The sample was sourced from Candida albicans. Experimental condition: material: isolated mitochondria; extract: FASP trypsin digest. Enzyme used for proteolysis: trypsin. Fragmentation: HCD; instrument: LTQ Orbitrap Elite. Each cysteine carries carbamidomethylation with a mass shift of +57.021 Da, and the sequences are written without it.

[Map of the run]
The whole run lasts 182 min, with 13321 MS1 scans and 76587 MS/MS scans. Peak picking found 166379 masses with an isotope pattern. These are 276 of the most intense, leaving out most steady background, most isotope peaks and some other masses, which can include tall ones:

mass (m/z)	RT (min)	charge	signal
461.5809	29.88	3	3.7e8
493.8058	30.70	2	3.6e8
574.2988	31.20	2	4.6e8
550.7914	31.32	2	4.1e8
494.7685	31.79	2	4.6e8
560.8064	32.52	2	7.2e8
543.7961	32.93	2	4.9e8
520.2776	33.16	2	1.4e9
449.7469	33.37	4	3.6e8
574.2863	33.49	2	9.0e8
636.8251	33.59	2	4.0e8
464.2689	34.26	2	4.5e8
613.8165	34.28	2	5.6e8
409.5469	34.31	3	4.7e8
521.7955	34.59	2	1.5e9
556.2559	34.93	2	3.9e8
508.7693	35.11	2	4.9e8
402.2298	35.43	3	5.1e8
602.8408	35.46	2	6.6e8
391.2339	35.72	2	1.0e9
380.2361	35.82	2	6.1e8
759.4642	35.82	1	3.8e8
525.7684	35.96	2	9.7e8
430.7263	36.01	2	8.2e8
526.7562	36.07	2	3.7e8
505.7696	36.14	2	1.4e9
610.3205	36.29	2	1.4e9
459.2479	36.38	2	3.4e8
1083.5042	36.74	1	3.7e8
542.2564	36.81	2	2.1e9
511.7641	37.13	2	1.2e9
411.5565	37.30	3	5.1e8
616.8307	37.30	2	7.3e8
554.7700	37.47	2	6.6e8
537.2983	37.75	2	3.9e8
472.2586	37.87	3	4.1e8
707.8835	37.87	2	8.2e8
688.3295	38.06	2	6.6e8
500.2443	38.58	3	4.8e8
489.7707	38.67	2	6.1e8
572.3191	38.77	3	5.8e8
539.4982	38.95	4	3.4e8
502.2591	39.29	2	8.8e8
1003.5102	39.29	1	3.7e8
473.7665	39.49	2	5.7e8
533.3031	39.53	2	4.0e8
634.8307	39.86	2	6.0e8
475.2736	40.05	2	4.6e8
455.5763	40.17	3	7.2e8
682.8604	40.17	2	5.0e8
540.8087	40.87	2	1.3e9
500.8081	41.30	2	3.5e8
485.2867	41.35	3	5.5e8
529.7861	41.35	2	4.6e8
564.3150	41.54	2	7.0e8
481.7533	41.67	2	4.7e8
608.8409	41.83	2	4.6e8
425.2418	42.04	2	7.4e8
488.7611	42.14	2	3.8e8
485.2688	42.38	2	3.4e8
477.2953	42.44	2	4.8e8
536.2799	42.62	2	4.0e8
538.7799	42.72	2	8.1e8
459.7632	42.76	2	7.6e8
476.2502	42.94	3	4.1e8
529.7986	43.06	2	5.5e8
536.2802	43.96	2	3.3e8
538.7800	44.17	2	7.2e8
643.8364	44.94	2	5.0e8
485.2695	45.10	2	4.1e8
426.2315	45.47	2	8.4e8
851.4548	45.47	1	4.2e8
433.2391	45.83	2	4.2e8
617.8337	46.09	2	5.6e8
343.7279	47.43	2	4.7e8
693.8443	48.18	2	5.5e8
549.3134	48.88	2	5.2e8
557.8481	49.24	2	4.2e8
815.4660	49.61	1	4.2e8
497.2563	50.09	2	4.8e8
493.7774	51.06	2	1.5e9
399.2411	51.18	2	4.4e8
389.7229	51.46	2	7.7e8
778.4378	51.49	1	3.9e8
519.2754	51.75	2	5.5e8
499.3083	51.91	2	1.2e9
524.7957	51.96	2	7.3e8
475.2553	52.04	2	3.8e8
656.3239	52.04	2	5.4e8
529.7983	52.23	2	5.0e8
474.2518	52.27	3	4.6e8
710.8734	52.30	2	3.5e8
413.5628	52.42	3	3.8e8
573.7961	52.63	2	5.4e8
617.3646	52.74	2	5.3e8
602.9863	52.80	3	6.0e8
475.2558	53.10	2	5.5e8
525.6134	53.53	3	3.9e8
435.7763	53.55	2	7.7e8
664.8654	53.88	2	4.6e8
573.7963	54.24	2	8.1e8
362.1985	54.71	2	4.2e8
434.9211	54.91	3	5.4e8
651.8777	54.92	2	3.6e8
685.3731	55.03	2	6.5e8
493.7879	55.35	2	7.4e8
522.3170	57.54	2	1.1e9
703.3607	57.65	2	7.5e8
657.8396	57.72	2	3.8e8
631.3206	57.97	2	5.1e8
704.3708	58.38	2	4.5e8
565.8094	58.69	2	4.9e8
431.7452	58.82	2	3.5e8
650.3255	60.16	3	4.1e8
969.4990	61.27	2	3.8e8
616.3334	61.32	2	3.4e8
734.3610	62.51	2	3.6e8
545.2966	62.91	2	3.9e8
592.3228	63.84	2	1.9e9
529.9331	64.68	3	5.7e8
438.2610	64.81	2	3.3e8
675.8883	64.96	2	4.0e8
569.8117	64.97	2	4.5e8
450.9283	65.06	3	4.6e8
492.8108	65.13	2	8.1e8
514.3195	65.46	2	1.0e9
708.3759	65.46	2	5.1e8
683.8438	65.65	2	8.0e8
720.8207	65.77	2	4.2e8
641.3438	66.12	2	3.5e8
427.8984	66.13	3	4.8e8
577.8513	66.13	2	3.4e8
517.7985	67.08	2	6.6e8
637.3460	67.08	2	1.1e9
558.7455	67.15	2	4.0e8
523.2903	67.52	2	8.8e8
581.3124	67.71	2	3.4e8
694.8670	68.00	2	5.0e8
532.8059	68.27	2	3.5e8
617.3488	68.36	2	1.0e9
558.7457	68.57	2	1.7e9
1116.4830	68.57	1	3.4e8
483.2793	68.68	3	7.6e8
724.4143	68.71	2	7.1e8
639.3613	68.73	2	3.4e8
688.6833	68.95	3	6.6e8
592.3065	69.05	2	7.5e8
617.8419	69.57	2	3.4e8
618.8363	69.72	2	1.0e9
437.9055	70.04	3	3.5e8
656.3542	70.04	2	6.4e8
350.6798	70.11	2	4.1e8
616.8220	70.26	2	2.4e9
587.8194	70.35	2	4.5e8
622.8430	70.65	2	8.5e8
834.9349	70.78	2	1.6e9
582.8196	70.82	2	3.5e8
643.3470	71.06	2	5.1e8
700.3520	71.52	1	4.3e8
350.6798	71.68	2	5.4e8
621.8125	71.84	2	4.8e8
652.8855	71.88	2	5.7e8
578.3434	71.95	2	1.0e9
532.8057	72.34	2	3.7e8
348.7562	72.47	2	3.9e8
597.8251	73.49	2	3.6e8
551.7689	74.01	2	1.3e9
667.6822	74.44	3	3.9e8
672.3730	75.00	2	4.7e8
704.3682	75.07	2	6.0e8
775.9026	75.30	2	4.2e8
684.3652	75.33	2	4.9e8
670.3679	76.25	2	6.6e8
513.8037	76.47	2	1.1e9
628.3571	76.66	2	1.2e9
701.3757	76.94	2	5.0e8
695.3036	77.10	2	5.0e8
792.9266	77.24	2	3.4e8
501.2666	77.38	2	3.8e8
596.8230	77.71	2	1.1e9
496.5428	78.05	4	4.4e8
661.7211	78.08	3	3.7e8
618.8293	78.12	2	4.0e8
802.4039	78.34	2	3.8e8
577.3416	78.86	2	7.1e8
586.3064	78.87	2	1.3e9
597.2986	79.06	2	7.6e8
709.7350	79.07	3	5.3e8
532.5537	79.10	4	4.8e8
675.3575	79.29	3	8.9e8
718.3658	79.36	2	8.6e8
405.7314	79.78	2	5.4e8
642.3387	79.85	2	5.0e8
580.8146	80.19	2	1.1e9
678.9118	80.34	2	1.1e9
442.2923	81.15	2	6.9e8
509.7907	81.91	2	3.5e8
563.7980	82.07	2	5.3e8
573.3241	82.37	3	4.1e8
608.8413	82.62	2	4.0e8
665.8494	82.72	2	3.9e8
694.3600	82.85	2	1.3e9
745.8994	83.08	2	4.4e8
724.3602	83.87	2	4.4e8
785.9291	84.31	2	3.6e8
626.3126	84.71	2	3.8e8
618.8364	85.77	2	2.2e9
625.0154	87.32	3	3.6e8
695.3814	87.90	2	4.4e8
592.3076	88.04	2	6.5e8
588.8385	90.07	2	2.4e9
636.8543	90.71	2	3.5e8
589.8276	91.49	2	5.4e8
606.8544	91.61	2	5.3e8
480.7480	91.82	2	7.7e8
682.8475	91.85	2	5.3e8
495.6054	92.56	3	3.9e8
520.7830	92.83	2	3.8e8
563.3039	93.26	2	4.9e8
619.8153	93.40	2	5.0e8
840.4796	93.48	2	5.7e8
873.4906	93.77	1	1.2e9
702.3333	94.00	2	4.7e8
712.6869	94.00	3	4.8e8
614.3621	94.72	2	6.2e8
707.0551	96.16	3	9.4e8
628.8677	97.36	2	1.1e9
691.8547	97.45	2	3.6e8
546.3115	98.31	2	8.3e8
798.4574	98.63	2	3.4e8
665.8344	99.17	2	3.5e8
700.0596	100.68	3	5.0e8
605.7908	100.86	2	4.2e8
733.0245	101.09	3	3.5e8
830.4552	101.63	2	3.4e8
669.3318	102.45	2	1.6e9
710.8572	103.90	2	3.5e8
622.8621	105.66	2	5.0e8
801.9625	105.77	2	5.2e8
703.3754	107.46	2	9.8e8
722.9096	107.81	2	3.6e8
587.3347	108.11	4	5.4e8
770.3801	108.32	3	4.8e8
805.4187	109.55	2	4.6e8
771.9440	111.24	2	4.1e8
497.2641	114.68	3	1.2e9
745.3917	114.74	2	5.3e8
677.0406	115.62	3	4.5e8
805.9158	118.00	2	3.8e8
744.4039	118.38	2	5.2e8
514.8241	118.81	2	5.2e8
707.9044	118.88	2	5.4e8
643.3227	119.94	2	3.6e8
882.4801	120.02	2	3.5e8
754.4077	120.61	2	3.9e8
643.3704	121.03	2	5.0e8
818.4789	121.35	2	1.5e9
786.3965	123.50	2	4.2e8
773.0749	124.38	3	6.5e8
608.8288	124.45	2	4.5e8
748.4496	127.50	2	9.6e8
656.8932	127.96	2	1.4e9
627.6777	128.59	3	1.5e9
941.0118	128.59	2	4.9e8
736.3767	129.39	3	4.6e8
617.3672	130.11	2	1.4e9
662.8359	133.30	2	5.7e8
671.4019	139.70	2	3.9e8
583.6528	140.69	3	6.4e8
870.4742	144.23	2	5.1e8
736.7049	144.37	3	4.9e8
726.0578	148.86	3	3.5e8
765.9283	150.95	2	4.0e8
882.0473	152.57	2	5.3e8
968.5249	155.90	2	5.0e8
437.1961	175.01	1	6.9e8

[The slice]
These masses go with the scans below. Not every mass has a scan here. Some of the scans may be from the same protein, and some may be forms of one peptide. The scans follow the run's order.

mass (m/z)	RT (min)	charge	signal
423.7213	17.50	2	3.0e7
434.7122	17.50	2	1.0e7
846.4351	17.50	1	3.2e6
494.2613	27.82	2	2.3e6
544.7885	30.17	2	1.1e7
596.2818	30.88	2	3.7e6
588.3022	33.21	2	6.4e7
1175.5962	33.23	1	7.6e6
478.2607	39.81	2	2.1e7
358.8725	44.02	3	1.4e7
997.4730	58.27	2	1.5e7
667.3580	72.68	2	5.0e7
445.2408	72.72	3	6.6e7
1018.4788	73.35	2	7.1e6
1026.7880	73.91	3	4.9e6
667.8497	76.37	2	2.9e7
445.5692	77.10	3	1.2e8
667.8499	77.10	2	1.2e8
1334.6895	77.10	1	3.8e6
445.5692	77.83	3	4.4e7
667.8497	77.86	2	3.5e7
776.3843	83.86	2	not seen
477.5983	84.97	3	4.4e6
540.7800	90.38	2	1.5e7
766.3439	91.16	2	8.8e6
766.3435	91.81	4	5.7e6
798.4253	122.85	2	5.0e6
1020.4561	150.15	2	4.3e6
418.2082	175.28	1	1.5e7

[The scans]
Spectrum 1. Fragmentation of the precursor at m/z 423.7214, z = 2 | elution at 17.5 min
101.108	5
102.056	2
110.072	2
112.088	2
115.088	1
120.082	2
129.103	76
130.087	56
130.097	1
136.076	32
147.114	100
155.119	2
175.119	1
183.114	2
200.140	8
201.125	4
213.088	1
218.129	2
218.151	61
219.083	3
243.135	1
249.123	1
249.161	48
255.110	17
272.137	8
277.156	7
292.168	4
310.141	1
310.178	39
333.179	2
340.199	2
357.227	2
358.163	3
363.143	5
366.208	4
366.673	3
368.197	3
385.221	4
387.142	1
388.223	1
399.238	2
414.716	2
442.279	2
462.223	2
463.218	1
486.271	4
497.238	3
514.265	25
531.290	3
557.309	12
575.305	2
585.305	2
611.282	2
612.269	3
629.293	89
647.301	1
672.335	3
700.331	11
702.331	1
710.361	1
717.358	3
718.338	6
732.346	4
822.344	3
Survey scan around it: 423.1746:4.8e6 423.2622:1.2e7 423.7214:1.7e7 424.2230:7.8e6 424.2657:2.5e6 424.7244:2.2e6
Matched peaks: {"147.114": "y1", "218.151": "y2", "333.179": "y3", "462.223": "y4", "575.305": "y5", "366.208": "y6++", "272.137": "b2", "385.221": "b3", "514.265": "b4", "629.293": "b5", "700.331": "b6", "129.103": "y1-H2O", "130.087": "y1-NH3", "200.140": "y2-H2O", "201.125": "y2-NH3", "255.110": "b2-NH3", "368.197": "b3-NH3", "497.238": "b4-NH3", "249.123": "b4-NH3++", "611.282": "b5-H2O", "612.269": "b5-NH3", "357.227": "a3", "486.271": "a4", "672.335": "a6", "414.716": "p-H2O++", "243.135": "int. IE", "358.163": "int. IED", "399.238": "int. RIE", "101.108": "imm. K", "102.056": "imm. E", "112.088": "imm. R-NH3"}
Leading candidate: DRIEDAK - very high
Protein: Hgt7p (HGT7, A0A1D8PG81)

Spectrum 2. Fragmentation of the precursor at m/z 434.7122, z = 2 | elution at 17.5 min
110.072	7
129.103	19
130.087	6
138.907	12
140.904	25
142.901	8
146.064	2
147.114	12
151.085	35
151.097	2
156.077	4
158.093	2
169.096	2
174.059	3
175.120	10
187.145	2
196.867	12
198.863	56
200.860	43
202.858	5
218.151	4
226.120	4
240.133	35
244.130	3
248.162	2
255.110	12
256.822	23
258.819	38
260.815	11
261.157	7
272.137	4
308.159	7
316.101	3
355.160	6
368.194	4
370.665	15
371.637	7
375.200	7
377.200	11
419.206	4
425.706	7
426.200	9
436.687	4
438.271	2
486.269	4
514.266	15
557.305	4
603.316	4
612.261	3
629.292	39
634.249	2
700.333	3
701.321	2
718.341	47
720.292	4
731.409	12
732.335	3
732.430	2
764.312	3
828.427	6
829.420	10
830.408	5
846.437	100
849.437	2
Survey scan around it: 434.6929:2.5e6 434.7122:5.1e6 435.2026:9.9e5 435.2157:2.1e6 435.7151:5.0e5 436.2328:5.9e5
Matched peaks: nothing assigned
Leading candidate: no peptide assigned

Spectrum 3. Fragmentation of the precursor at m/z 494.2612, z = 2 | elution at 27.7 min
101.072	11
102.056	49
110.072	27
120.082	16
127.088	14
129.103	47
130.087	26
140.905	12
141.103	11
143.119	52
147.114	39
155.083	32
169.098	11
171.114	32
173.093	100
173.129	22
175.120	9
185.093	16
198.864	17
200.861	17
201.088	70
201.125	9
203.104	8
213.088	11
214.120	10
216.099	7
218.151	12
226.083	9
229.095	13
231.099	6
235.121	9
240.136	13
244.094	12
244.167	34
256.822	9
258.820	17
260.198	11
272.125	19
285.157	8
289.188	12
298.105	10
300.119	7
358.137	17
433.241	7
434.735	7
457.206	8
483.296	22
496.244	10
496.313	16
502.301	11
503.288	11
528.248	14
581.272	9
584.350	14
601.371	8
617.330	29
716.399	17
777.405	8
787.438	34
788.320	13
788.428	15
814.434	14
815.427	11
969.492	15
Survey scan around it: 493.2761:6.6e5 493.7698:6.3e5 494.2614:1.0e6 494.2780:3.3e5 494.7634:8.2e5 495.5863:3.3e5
Matched peaks: {"147.114": "y1", "260.198": "y2", "503.288": "y4", "617.330": "y5", "716.399": "y6", "787.438": "y7", "201.088": "b2", "272.125": "b3", "129.103": "y1-H2O", "130.087": "y1-NH3", "581.272": "b6-H2O", "173.093": "a2", "285.157": "int. AVN", "358.137": "int. NNE", "457.206": "int. VNNE", "102.056": "imm. E"}
Leading candidate: AEAVNNEIK - very high
Protein: Hgt7p (HGT7, A0A1D8PG81)

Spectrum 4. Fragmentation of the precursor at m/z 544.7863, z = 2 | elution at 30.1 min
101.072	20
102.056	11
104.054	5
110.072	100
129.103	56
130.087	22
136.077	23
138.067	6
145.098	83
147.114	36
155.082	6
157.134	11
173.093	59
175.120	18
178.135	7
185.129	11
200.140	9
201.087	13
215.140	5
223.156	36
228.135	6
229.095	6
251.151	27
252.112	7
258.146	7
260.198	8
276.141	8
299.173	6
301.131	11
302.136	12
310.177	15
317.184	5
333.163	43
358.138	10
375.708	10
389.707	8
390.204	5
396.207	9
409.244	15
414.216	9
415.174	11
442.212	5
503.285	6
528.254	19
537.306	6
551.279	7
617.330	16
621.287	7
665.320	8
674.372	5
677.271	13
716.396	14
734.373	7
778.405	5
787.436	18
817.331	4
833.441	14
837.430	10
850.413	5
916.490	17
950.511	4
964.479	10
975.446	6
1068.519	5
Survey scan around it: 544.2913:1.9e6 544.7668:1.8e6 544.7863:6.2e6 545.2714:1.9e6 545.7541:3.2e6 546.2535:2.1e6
Against scan 3, this peptide measures about 101.05 Da heavier. The peaks in common include that scan's y1, y2, y4, y5, y6 and y7. Moved by the same mass: scan 3's b2 to 302.136 (b3 here).
Matched peaks: {"147.114": "y1", "260.198": "y2", "503.285": "y4", "617.330": "y5", "716.396": "y6", "787.436": "y7", "916.490": "y8", "173.093": "b2", "302.136": "b3", "129.103": "y1-H2O", "130.087": "y1-NH3", "155.082": "b2-H2O", "145.098": "a2", "358.138": "int. NNE", "102.056": "imm. E"}
Leading candidate: TAEAVNNEIK - very high
Protein: Hgt7p (HGT7, A0A1D8PG81)

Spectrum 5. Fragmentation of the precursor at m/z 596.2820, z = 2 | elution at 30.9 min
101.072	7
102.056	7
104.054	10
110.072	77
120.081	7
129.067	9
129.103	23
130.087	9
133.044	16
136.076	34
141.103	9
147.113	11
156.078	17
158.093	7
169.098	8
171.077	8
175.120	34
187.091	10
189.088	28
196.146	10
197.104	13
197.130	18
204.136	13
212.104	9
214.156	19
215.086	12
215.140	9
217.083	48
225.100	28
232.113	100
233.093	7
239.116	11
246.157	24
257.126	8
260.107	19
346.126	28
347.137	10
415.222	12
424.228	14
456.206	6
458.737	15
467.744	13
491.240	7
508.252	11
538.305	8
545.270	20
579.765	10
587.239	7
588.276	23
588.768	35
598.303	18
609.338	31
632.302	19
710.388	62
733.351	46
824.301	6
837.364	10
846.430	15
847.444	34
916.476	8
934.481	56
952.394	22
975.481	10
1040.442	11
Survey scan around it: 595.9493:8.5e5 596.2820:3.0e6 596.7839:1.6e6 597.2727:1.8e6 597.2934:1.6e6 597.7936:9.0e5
Matched peaks: {"175.120": "y1", "246.157": "y2", "545.270": "y5", "632.302": "y6", "733.351": "y7", "846.430": "y8", "975.481": "y9", "217.083": "b2", "346.126": "b3", "158.093": "y1-NH3", "189.088": "a2", "102.056": "imm. E"}
Leading candidate: SEEITSPSDAR - very high
Protein: Protein transport protein SEC31 (PGA63, Q5AAU3)

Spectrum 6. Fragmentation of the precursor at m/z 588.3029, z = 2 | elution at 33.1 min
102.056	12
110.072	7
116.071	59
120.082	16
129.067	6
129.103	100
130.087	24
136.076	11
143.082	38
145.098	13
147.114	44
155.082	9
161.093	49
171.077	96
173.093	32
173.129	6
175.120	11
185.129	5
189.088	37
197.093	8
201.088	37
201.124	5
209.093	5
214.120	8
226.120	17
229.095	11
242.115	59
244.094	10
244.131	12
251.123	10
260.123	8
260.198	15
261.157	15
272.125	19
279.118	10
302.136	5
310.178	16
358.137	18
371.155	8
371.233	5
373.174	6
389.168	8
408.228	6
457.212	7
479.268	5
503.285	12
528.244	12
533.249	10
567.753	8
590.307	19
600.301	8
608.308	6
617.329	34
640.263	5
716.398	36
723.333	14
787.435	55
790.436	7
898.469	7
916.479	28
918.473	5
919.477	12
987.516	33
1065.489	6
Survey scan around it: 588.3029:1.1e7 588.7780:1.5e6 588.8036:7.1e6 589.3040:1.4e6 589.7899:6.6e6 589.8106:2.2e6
Relative to scan 4, the neutral mass is about 87.03 Da heavier. The peaks in common include scan 4's y1, y2, y4, y5, y6, y7 and y8. Shifted by that mass: that scan's b2 to 260.123 (b3 here), b3 to 389.168 (b4 here).
Matched peaks: {"147.114": "y1", "260.198": "y2", "503.285": "y4", "617.329": "y5", "716.398": "y6", "787.435": "y7", "916.479": "y8", "987.516": "y9", "189.088": "b2", "260.123": "b3", "389.168": "b4", "129.103": "y1-H2O", "130.087": "y1-NH3", "371.233": "y3-H2O", "600.301": "y5-NH3", "898.469": "y8-H2O", "171.077": "b2-H2O", "242.115": "b3-H2O", "371.155": "b4-H2O", "161.093": "a2", "145.098": "int. TA-CO", "155.082": "int. TA-H2O", "173.093": "int. TA", "201.088": "int. AE", "214.120": "int. VN", "229.095": "int. NN", "244.094": "int. NE", "272.125": "int. AEA", "302.136": "int. TAE", "358.137": "int. NNE", "373.174": "int. TAEA", "102.056": "imm. E"}
Leading candidate: STAEAVNNEIK - very high
Protein: Hgt7p (HGT7, A0A1D8PG81)

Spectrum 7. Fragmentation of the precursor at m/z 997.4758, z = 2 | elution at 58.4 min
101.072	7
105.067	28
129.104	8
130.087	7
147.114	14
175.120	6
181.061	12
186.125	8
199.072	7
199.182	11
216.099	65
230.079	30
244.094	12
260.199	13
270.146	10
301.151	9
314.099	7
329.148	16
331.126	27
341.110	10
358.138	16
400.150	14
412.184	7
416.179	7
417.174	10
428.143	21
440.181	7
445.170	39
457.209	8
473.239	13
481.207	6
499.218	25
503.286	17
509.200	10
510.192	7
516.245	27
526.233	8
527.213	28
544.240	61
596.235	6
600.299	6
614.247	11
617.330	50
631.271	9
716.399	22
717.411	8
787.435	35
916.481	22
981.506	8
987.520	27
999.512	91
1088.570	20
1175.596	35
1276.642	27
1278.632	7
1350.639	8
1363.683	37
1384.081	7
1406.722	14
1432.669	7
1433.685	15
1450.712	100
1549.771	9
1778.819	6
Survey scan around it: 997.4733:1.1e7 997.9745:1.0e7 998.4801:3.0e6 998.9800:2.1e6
Against scan 6, this peptide measures about 818.35 Da heavier. Recurring here: that scan's y1, y2, y4, y5, y6, y7, y8 and y9.
Matched peaks: {"147.114": "y1", "260.199": "y2", "503.286": "y4", "617.330": "y5", "716.399": "y6", "787.435": "y7", "916.481": "y8", "987.520": "y9", "1088.570": "y10", "1175.596": "y11", "1276.642": "y12", "1363.683": "y13", "1450.712": "y14", "1549.771": "y15", "216.099": "b2", "331.126": "b3", "445.170": "b4", "544.240": "b5", "631.271": "b6", "129.104": "y1-H2O", "130.087": "y1-NH3", "600.299": "y5-NH3", "1433.685": "y14-NH3", "199.072": "b2-NH3", "314.099": "b3-NH3", "428.143": "b4-NH3", "526.233": "b5-H2O", "527.213": "b5-NH3", "614.247": "b6-NH3", "417.174": "a4", "516.245": "a5", "230.079": "int. DN", "244.094": "int. QD", "301.151": "int. NVS", "329.148": "int. DNV", "358.138": "int. QDN", "416.179": "int. DNVS", "457.209": "int. QDNV", "101.072": "imm. Q"}
Leading candidate: SQDNVSSTSTAEAVNNEIK - very high
Protein: Hgt7p (HGT7, A0A1D8PG81)

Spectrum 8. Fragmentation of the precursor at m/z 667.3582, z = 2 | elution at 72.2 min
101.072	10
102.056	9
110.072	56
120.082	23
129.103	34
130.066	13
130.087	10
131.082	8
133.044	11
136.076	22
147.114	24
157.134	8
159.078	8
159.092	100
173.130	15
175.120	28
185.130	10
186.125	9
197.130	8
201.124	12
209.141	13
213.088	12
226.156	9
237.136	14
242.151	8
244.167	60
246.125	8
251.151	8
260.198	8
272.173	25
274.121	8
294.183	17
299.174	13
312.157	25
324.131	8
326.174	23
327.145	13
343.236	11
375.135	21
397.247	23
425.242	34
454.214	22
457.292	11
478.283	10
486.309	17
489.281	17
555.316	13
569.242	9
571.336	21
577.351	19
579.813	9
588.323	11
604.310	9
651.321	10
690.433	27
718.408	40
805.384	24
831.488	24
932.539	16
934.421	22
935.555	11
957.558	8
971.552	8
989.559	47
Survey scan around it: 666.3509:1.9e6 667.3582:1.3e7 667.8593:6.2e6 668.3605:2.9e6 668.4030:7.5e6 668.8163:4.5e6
Matched peaks: {"175.120": "y1", "272.173": "y2", "457.292": "y4", "571.336": "y5", "718.408": "y6", "831.488": "y7", "932.539": "y8", "989.559": "y9", "588.323": "y10++", "159.078": "b2", "971.552": "y9-H2O", "579.813": "y10-NH3++", "327.145": "b3-H2O", "131.082": "a2", "120.082": "imm. F", "159.092": "imm. W"}
Leading candidate: ASWGTLFNGKPR - very high
Protein: Hgt7p (HGT7, A0A1D8PG81)

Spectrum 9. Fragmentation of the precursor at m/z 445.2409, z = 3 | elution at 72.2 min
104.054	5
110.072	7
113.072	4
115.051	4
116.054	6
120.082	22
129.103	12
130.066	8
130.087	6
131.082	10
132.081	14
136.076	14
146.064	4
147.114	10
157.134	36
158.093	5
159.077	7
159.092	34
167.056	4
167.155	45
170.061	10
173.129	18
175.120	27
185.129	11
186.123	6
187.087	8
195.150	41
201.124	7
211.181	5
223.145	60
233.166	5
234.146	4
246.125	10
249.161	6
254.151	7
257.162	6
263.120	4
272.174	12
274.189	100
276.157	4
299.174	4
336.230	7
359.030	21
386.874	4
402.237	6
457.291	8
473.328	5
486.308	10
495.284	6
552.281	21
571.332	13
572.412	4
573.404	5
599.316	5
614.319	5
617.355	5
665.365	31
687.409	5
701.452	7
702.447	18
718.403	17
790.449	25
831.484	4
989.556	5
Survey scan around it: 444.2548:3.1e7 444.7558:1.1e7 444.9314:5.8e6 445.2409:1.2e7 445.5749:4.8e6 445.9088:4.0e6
Same neutral mass as scan 8, in a different charge state and at about the same time. Shared peaks include scan 8's b2, y1, y2, y4, y5, y6, y7 and y9.
Matched peaks: {"175.120": "y1", "272.174": "y2", "457.291": "y4", "571.332": "y5", "718.403": "y6", "831.484": "y7", "989.556": "y9", "495.284": "y9++", "159.077": "b2", "158.093": "y1-NH3", "131.082": "a2", "120.082": "imm. F", "159.092": "imm. W"}
Leading candidate: ASWGTLFNGKPR - very high
Protein: Hgt7p (HGT7, A0A1D8PG81)

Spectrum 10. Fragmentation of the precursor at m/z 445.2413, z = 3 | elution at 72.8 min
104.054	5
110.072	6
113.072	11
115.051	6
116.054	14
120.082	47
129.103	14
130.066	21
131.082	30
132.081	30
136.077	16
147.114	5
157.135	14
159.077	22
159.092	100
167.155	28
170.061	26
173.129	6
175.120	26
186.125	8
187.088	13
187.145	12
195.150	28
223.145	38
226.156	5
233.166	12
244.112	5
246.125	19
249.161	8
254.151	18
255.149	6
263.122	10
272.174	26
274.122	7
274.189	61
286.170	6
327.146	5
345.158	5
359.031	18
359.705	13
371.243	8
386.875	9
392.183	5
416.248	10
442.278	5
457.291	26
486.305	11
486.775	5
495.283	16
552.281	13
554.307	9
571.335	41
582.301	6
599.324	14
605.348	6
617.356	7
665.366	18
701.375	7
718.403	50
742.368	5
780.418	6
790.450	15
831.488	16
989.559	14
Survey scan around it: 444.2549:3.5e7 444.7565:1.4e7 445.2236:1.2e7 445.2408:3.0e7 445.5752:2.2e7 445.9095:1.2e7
The same neutral mass as scan 8, at another charge. Shared peaks include scan 8's b2, y1, y2, y4, y5, y6, y7 and y9.
Matched peaks: {"175.120": "y1", "272.174": "y2", "457.291": "y4", "571.335": "y5", "286.170": "y5++", "718.403": "y6", "359.705": "y6++", "831.488": "y7", "416.248": "y7++", "989.559": "y9", "495.283": "y9++", "159.077": "b2", "345.158": "b3", "255.149": "y2-NH3", "554.307": "y5-NH3", "701.375": "y6-NH3", "327.146": "b3-H2O", "131.082": "a2", "186.125": "int. GK", "226.156": "int. KP", "244.112": "int. WG", "246.125": "int. SW-CO", "274.122": "int. SW", "120.082": "imm. F", "159.092": "imm. W"}
Leading candidate: ASWGTLFNGKPR - very high
Protein: Hgt7p (HGT7, A0A1D8PG81)

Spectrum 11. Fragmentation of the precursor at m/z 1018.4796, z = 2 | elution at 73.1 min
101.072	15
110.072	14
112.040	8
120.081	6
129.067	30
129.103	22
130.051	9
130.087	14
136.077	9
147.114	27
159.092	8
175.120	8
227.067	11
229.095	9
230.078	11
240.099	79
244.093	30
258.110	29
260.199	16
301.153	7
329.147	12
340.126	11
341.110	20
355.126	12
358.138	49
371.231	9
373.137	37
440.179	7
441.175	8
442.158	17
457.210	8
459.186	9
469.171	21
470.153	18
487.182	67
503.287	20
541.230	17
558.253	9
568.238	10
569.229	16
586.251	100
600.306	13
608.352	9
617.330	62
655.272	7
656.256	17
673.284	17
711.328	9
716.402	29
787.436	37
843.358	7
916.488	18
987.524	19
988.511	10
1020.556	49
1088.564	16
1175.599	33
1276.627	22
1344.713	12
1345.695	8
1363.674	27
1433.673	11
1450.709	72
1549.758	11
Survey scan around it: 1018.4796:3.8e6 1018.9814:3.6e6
Against scan 7, the neutral mass is about 42.01 Da heavier. The peaks in common include scan 7's y6, y7, y8, y9, y10, y11, y13 and y14. Moved by the same mass: scan 7's b2 to 258.110, b3 to 373.137, b4 to 487.182, b5 to 586.251, b6 to 673.284.
Matched peaks: {"147.114": "y1", "260.199": "y2", "503.287": "y4", "617.330": "y5", "716.402": "y6", "787.436": "y7", "916.488": "y8", "987.524": "y9", "1088.564": "y10", "1175.599": "y11", "1363.674": "y13", "1450.709": "y14", "130.051": "b1", "258.110": "b2", "373.137": "b3", "487.182": "b4", "586.251": "b5", "673.284": "b6", "129.103": "y1-H2O", "130.087": "y1-NH3", "371.231": "y3-H2O", "600.306": "y5-NH3", "1433.673": "y14-NH3", "240.099": "b2-H2O", "355.126": "b3-H2O", "469.171": "b4-H2O", "470.153": "b4-NH3", "568.238": "b5-H2O", "569.229": "b5-NH3", "655.272": "b6-H2O", "656.256": "b6-NH3", "843.358": "b8-H2O", "459.186": "a4", "558.253": "a5", "229.095": "int. NN", "230.078": "int. DN", "244.093": "int. QD", "301.153": "int. NVS", "329.147": "int. DNV", "358.138": "int. QDN", "457.210": "int. QDNV", "101.072": "imm. Q"}
Leading candidate: (ac)-SQDNVSSTSTAEAVNNEIK - very high
Protein: Hgt7p (HGT7, A0A1D8PG81)

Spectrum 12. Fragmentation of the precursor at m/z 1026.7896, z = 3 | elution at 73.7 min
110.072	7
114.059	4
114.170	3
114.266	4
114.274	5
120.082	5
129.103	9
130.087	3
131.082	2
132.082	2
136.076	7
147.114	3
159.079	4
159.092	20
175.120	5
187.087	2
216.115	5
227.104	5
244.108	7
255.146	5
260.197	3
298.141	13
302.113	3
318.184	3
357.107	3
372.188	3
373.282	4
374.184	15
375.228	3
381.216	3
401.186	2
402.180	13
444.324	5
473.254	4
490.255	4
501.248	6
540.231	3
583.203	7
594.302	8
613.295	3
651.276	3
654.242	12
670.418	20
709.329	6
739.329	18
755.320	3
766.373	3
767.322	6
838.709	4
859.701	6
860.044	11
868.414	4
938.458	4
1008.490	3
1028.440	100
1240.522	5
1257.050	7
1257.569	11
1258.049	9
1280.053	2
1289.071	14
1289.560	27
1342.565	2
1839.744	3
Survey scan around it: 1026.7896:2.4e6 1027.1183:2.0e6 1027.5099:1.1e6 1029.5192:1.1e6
Matched peaks: {"255.146": "y2", "739.329": "y6", "938.458": "y8", "1240.522": "y23++", "1289.071": "y24++", "159.079": "b2", "402.180": "b4", "501.248": "b5", "1257.050": "y24-CH4SO++", "1280.053": "y24-H2O++", "131.082": "a2", "374.184": "a4", "473.254": "a5", "372.188": "int. GDAK", "381.216": "int. VPPS", "540.231": "int. PPSEE", "110.072": "imm. H", "136.076": "imm. Y", "159.092": "imm. W"}
Leading candidate: SAGWVPPSEEEM(ox)ATSTGYAGDAKPEEEHV with an M+1 precursor - high
Protein: Hgt7p (HGT7, A0A1D8PG81)

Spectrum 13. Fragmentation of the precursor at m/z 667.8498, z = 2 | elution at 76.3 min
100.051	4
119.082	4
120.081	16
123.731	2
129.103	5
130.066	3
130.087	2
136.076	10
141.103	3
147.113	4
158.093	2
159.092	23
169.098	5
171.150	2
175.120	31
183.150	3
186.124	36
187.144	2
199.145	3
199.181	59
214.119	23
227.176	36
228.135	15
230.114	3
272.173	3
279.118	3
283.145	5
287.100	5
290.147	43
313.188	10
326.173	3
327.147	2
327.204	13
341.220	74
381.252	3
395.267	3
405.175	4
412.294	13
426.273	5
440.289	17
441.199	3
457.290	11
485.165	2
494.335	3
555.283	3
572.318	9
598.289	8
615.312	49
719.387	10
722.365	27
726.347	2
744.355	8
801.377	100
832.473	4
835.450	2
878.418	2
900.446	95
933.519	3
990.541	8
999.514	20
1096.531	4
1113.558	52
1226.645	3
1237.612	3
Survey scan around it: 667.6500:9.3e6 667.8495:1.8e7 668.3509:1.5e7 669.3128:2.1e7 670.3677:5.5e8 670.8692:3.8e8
Compared with scan 10, this peptide measures about 0.98 Da heavier. Shared peaks include that scan's y1, y2 and y4. Moved by the same mass: that scan's y5 to 572.318, y6 to 719.387, y7 to 832.473, y9 to 990.541.
Matched peaks: {"175.120": "y1", "272.173": "y2", "457.290": "y4", "572.318": "y5", "719.387": "y6", "832.473": "y7", "933.519": "y8", "990.541": "y9", "158.093": "y1-NH3", "327.147": "b3-H2O", "120.081": "imm. F", "159.092": "imm. W"}
Leading candidate: ASWGTLFN(deam)GKPR - high
Protein: Hgt7p (HGT7, A0A1D8PG81)

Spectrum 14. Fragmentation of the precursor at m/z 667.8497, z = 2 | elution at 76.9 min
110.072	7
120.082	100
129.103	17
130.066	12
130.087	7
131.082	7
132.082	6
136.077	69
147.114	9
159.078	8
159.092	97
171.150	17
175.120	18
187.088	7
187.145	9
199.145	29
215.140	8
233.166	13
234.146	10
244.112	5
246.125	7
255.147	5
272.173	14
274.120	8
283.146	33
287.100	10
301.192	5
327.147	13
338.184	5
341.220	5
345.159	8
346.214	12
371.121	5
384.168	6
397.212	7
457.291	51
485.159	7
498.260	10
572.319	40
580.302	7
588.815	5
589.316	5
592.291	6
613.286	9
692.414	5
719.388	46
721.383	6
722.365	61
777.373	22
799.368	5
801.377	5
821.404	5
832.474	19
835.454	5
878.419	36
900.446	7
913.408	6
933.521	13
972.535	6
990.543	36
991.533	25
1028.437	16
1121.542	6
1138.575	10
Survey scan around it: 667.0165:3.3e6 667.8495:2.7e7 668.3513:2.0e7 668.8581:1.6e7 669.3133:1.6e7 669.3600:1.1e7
Same precursor as scan 13. Shared peaks include scan 13's y1, y2, y4, y5, y6, y7, y8 and y9.
Matched peaks: {"175.120": "y1", "272.173": "y2", "457.291": "y4", "572.319": "y5", "719.388": "y6", "832.474": "y7", "933.521": "y8", "990.543": "y9", "588.815": "y10++", "159.078": "b2", "345.159": "b3", "255.147": "y2-NH3", "972.535": "y9-H2O", "580.302": "y10-NH3++", "327.147": "b3-H2O", "384.168": "b4-H2O", "131.082": "a2", "187.145": "int. TL-CO", "215.140": "int. TL", "244.112": "int. WG", "246.125": "int. SW-CO", "274.120": "int. SW", "120.082": "imm. F", "159.092": "imm. W", "589.316": "y10++ 13C"}
Leading candidate: ASWGTLFN(deam)GKPR - very high
Protein: Hgt7p (HGT7, A0A1D8PG81)

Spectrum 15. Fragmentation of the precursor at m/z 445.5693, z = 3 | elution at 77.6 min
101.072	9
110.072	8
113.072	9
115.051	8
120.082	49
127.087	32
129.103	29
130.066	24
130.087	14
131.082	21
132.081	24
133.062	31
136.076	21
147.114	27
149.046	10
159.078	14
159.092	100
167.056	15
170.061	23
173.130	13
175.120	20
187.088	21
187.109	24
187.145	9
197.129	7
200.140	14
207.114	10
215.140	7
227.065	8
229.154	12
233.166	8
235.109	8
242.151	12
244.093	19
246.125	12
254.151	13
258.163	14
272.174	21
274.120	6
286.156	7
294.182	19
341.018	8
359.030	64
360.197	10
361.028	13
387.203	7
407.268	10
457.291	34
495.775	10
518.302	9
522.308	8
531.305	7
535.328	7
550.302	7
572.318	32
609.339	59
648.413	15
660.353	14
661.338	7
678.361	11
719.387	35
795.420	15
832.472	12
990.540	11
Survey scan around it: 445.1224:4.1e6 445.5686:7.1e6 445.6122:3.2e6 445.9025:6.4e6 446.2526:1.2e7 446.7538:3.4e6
Same neutral mass as scan 13, in a different charge state. Recurring here: that scan's y1, y2, y4, y5, y6, y7 and y9.
Matched peaks: {"175.120": "y1", "272.174": "y2", "457.291": "y4", "572.318": "y5", "719.387": "y6", "360.197": "y6++", "832.472": "y7", "990.540": "y9", "495.775": "y9++", "159.078": "b2", "131.082": "a2", "120.082": "imm. F", "159.092": "imm. W"}
Leading candidate: ASWGTLFN(deam)GKPR - very high
Protein: Hgt7p (HGT7, A0A1D8PG81)

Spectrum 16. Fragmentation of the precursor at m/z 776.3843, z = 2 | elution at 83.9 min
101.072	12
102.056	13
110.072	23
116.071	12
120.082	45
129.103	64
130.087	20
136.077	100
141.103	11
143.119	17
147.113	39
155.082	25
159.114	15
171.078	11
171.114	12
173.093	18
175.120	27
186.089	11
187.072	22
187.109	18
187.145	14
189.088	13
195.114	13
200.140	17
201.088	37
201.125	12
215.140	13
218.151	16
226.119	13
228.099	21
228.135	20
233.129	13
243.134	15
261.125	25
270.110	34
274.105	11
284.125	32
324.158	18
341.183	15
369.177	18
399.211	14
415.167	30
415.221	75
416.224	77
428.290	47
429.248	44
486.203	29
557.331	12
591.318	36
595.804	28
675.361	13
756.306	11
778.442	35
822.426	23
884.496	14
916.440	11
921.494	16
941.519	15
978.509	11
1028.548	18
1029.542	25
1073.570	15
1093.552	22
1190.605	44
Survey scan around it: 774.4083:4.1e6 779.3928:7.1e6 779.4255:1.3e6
Matched peaks: {"147.113": "y1", "218.151": "y2", "428.290": "y4", "557.331": "y5", "884.496": "y8", "941.519": "y9", "1028.548": "y10", "189.088": "b2", "129.103": "y1-H2O", "130.087": "y1-NH3", "200.140": "y2-H2O", "201.125": "y2-NH3", "171.078": "b2-H2O", "228.099": "b3-H2O", "102.056": "imm. E", "120.082": "imm. F", "1029.542": "y10 13C"}
Leading candidate: STGEFSGPMVEPLAK with an M+2 precursor - high
Protein: Protein transport protein SEC31 (PGA63, Q5AAU3)

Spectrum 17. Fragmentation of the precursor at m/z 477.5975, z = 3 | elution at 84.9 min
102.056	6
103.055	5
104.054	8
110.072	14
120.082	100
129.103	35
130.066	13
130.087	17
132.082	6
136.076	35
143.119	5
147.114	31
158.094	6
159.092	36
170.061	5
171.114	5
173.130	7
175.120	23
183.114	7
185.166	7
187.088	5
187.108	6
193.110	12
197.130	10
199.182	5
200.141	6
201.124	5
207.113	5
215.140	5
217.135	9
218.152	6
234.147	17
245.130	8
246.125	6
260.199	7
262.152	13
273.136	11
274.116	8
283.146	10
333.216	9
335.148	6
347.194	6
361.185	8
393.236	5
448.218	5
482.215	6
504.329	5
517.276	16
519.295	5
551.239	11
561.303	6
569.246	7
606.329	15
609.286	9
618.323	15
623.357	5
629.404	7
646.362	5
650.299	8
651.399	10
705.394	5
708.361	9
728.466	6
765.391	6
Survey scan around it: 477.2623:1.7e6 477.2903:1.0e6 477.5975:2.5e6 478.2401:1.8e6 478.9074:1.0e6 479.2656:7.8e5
Matched peaks: {"147.114": "y1", "218.152": "y2", "705.394": "y7", "171.114": "b2", "129.103": "y1-H2O", "130.087": "y1-NH3", "200.141": "y2-H2O", "201.124": "y2-NH3", "143.119": "a2", "102.056": "imm. E"}
Leading candidate: AVEPASAVKSSANAK with an M+1 precursor - high
Protein: Protein transport protein SEC31 (PGA63, Q5AAU3)

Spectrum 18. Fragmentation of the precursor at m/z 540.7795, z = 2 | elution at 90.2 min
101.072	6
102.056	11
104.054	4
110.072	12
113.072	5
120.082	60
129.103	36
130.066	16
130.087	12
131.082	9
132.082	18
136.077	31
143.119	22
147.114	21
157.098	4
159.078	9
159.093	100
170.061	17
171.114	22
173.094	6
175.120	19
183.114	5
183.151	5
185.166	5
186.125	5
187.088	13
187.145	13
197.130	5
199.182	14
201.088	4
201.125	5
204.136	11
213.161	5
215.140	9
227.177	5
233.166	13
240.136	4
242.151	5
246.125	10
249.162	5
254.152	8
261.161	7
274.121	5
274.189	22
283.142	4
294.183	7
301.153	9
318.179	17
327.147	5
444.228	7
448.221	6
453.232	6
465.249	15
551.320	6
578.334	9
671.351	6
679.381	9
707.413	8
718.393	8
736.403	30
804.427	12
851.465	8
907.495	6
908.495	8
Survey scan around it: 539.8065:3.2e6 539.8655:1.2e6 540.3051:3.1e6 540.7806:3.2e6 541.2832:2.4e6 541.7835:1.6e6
Relative to scan 9, this peptide measures about 253.16 Da lighter. Shared peaks include scan 9's b2. Moved by the same mass: that scan's y4 to 204.136 (y2 here), y5 to 318.179 (y3 here), y6 to 465.249 (y4 here), y7 to 578.334 (y5 here), y9 to 736.403 (y7 here).
Matched peaks: {"147.114": "y1", "204.136": "y2", "318.179": "y3", "465.249": "y4", "578.334": "y5", "679.381": "y6", "736.403": "y7", "159.078": "b2", "129.103": "y1-H2O", "130.087": "y1-NH3", "186.125": "y2-H2O", "301.153": "y3-NH3", "448.221": "y4-NH3", "718.393": "y7-H2O", "453.232": "y8-NH3++", "327.147": "b3-H2O", "131.082": "a2", "187.145": "int. TL-CO", "197.130": "int. TL-H2O", "215.140": "int. TL", "233.166": "int. LF-CO", "246.125": "int. SW-CO", "261.161": "int. LF", "274.121": "int. SW", "120.082": "imm. F", "159.093": "imm. W"}
Leading candidate: ASWGTLFNGK - very high
Protein: Hgt7p (HGT7, A0A1D8PG81)

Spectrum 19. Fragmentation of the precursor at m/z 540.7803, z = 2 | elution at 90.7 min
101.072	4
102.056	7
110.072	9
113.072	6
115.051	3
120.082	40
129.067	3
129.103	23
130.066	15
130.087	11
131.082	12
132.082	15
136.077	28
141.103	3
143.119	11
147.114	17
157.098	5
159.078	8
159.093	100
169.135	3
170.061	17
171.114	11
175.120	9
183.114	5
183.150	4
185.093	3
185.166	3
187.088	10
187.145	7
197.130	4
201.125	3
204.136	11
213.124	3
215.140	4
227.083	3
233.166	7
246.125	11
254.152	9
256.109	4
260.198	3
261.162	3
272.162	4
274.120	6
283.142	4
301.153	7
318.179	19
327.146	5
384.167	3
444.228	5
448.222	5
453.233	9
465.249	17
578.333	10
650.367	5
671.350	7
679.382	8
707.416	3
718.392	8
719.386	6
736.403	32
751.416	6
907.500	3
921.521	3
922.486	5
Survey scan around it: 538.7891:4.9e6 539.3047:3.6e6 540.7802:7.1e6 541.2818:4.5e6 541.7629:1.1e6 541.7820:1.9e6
Same precursor as scan 18. The peaks in common include scan 18's b2, y1, y2, y3, y4, y5, y6 and y7.
Matched peaks: {"147.114": "y1", "204.136": "y2", "318.179": "y3", "465.249": "y4", "578.333": "y5", "679.382": "y6", "736.403": "y7", "922.486": "y8", "159.078": "b2", "129.103": "y1-H2O", "130.087": "y1-NH3", "301.153": "y3-NH3", "448.222": "y4-NH3", "718.392": "y7-H2O", "453.233": "y8-NH3++", "327.146": "b3-H2O", "384.167": "b4-H2O", "131.082": "a2", "187.145": "int. TL-CO", "197.130": "int. TL-H2O", "215.140": "int. TL", "233.166": "int. LF-CO", "246.125": "int. SW-CO", "254.152": "int. GTL-H2O", "256.109": "int. SW-H2O", "261.162": "int. LF", "272.162": "int. GTL", "274.120": "int. SW", "120.082": "imm. F", "159.093": "imm. W"}
Leading candidate: ASWGTLFNGK - very high
Protein: Hgt7p (HGT7, A0A1D8PG81)

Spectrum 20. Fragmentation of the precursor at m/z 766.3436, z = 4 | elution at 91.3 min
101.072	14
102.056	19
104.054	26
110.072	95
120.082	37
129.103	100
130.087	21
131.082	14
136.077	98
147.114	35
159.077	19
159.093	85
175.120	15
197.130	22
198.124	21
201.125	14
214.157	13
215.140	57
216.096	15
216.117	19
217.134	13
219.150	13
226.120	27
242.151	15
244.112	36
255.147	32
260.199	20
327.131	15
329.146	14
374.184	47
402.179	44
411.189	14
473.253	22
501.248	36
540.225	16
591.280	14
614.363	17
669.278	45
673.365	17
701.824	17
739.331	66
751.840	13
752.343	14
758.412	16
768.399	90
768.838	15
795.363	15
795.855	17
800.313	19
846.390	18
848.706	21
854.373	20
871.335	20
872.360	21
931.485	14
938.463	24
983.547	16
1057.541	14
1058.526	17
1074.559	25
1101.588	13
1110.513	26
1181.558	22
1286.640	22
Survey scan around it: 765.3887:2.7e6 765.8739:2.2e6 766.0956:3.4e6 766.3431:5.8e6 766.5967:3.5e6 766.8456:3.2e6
Matched peaks: {"255.147": "y2", "739.331": "y6", "938.463": "y8", "1110.513": "y10", "1181.558": "y11", "591.280": "y11++", "751.840": "y14++", "795.363": "y15++", "854.373": "y24+++", "159.077": "b2", "216.096": "b3", "402.179": "b4", "501.248": "b5", "131.082": "a2", "374.184": "a4", "473.253": "a5", "411.189": "int. PPSE", "669.278": "int. PPSEEE", "102.056": "imm. E", "104.054": "imm. M", "110.072": "imm. H", "136.077": "imm. Y", "159.093": "imm. W", "752.343": "y14++ 13C"}
Leading candidate: SAGWVPPSEEEMATSTGYAGDAKPEEEHV with an M+1 precursor - high
Protein: Hgt7p (HGT7, A0A1D8PG81)

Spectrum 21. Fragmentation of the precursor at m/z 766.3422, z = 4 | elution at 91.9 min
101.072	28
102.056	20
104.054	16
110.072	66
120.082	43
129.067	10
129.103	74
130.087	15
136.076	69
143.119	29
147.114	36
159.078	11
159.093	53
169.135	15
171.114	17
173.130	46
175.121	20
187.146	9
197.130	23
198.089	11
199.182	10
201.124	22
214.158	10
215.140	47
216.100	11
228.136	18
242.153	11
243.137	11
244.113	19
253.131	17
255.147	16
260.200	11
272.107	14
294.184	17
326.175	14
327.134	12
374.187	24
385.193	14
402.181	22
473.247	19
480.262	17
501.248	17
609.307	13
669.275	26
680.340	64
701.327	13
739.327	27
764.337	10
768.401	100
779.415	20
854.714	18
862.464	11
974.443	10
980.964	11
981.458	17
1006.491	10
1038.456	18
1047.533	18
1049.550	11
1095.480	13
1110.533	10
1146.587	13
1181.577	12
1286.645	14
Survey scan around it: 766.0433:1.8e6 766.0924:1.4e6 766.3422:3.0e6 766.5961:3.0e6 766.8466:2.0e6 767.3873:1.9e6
Matched peaks: {"255.147": "y2", "739.327": "y6", "701.327": "y13++", "159.078": "b2", "216.100": "b3", "402.181": "b4", "501.248": "b5", "198.089": "b3-H2O", "374.187": "a4", "294.184": "int. VPP", "480.262": "int. WVPP", "669.275": "int. PPSEEE", "102.056": "imm. E", "104.054": "imm. M", "110.072": "imm. H", "136.076": "imm. Y", "159.093": "imm. W"}
Leading candidate: SAGWVPPSEEEMATSTGYAGDAKPEEEHV with an M+1 precursor - high
Protein: Hgt7p (HGT7, A0A1D8PG81)

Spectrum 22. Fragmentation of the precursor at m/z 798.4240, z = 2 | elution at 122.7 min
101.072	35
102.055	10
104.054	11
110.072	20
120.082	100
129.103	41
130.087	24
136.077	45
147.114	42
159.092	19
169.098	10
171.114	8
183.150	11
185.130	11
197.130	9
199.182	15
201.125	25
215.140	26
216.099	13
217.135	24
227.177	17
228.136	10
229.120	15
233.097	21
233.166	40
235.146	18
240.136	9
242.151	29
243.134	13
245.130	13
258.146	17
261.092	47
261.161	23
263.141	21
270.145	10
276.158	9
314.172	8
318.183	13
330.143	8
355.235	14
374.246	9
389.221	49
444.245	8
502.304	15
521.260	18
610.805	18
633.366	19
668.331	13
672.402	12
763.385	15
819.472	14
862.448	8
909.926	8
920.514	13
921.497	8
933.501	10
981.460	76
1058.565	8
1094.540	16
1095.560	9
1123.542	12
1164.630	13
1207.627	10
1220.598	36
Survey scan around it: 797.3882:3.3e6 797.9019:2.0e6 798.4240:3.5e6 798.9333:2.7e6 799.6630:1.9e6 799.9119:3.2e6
Matched peaks: {"147.114": "y1", "276.158": "y2", "521.260": "y5", "668.331": "y6", "981.460": "y9", "1094.540": "y10", "1207.627": "y11", "261.161": "b2", "389.221": "b3", "502.304": "b4", "129.103": "y1-H2O", "130.087": "y1-NH3", "258.146": "y2-H2O", "1058.565": "b9-NH3", "233.166": "a2", "355.235": "int. LQL", "101.072": "imm. Q", "102.055": "imm. E", "120.082": "imm. F"}
Leading candidate: FLQLLPSEFSGTEK - very high
Protein: Protein transport protein SEC31 (PGA63, Q5AAU3)

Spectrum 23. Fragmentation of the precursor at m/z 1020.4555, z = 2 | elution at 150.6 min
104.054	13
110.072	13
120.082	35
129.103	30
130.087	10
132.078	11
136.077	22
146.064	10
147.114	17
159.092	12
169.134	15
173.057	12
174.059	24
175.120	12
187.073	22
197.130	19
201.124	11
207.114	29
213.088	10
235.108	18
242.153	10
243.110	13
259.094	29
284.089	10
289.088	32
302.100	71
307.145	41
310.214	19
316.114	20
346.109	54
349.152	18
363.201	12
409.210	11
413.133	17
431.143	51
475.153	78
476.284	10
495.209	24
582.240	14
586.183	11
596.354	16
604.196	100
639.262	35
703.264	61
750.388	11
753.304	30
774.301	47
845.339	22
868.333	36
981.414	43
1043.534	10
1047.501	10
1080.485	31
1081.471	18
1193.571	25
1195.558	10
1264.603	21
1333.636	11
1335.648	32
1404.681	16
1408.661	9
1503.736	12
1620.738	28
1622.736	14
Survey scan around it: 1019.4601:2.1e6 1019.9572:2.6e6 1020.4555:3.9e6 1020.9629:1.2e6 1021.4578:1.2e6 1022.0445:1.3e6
Matched peaks: {"175.120": "y1", "363.201": "y3", "476.284": "y4", "1043.534": "y8", "1408.661": "y11", "1620.738": "y13", "235.108": "b2", "349.152": "b3", "207.114": "a2", "120.082": "imm. F", "136.077": "imm. Y"}
Leading candidate: SFNAPDSDYFCFLLSTR - moderate
Protein: SWI/SNF catalytic subunit (SNF2, A0A1D8PGK4), if the peptide is right

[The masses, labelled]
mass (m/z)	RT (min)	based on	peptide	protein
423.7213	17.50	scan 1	DRIEDAK	HGT7
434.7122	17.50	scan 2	unknown	-
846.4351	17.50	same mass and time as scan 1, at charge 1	DRIEDAK	HGT7
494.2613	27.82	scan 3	AEAVNNEIK	HGT7
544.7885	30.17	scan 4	TAEAVNNEIK	HGT7
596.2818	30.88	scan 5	SEEITSPSDAR	PGA63
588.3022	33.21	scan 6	STAEAVNNEIK	HGT7
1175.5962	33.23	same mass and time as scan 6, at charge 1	STAEAVNNEIK	HGT7
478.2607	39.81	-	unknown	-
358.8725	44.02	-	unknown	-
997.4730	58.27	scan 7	SQDNVSSTSTAEAVNNEIK	HGT7
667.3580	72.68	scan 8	ASWGTLFNGKPR	HGT7
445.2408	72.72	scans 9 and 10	ASWGTLFNGKPR	HGT7
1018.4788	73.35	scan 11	(ac)-SQDNVSSTSTAEAVNNEIK	HGT7
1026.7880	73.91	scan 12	SAGWVPPSEEEM(ox)ATSTGYAGDAKPEEEHV with an M+1 precursor	HGT7
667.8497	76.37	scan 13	ASWGTLFN(deam)GKPR	HGT7
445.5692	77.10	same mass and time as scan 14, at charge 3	ASWGTLFN(deam)GKPR	HGT7
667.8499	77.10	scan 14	ASWGTLFN(deam)GKPR	HGT7
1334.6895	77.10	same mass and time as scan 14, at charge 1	ASWGTLFN(deam)GKPR	HGT7
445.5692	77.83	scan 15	ASWGTLFN(deam)GKPR	HGT7
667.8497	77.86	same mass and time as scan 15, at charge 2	ASWGTLFN(deam)GKPR	HGT7
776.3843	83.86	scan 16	STGEFSGPMVEPLAK with an M+2 precursor	PGA63
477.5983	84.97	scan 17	AVEPASAVKSSANAK with an M+1 precursor	PGA63
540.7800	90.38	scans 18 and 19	ASWGTLFNGK	HGT7
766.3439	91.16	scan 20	SAGWVPPSEEEMATSTGYAGDAKPEEEHV with an M+1 precursor	HGT7
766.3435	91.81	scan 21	SAGWVPPSEEEMATSTGYAGDAKPEEEHV with an M+1 precursor	HGT7
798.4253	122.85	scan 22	FLQLLPSEFSGTEK	PGA63
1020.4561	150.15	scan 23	SFNAPDSDYFCFLLSTR (uncertain)	SNF2, if the peptide is right
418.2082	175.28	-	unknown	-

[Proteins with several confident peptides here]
- Scans 1, 3, 4, 6, 7, 8, 9, 10, 11, 12, 13, 14, 15, 18, 19, 20 and 21: 8 peptides of Hgt7p (HGT7, A0A1D8PG81). These scans cover residues 2-20, 248-254, 290-301 and 518-546 of its 546 residues.
- Scans 5, 16, 17 and 22: 4 peptides of Protein transport protein SEC31 (PGA63, Q5AAU3). These scans cover residues 670-680, 700-714, 735-748 and 758-772 of its 1265 residues.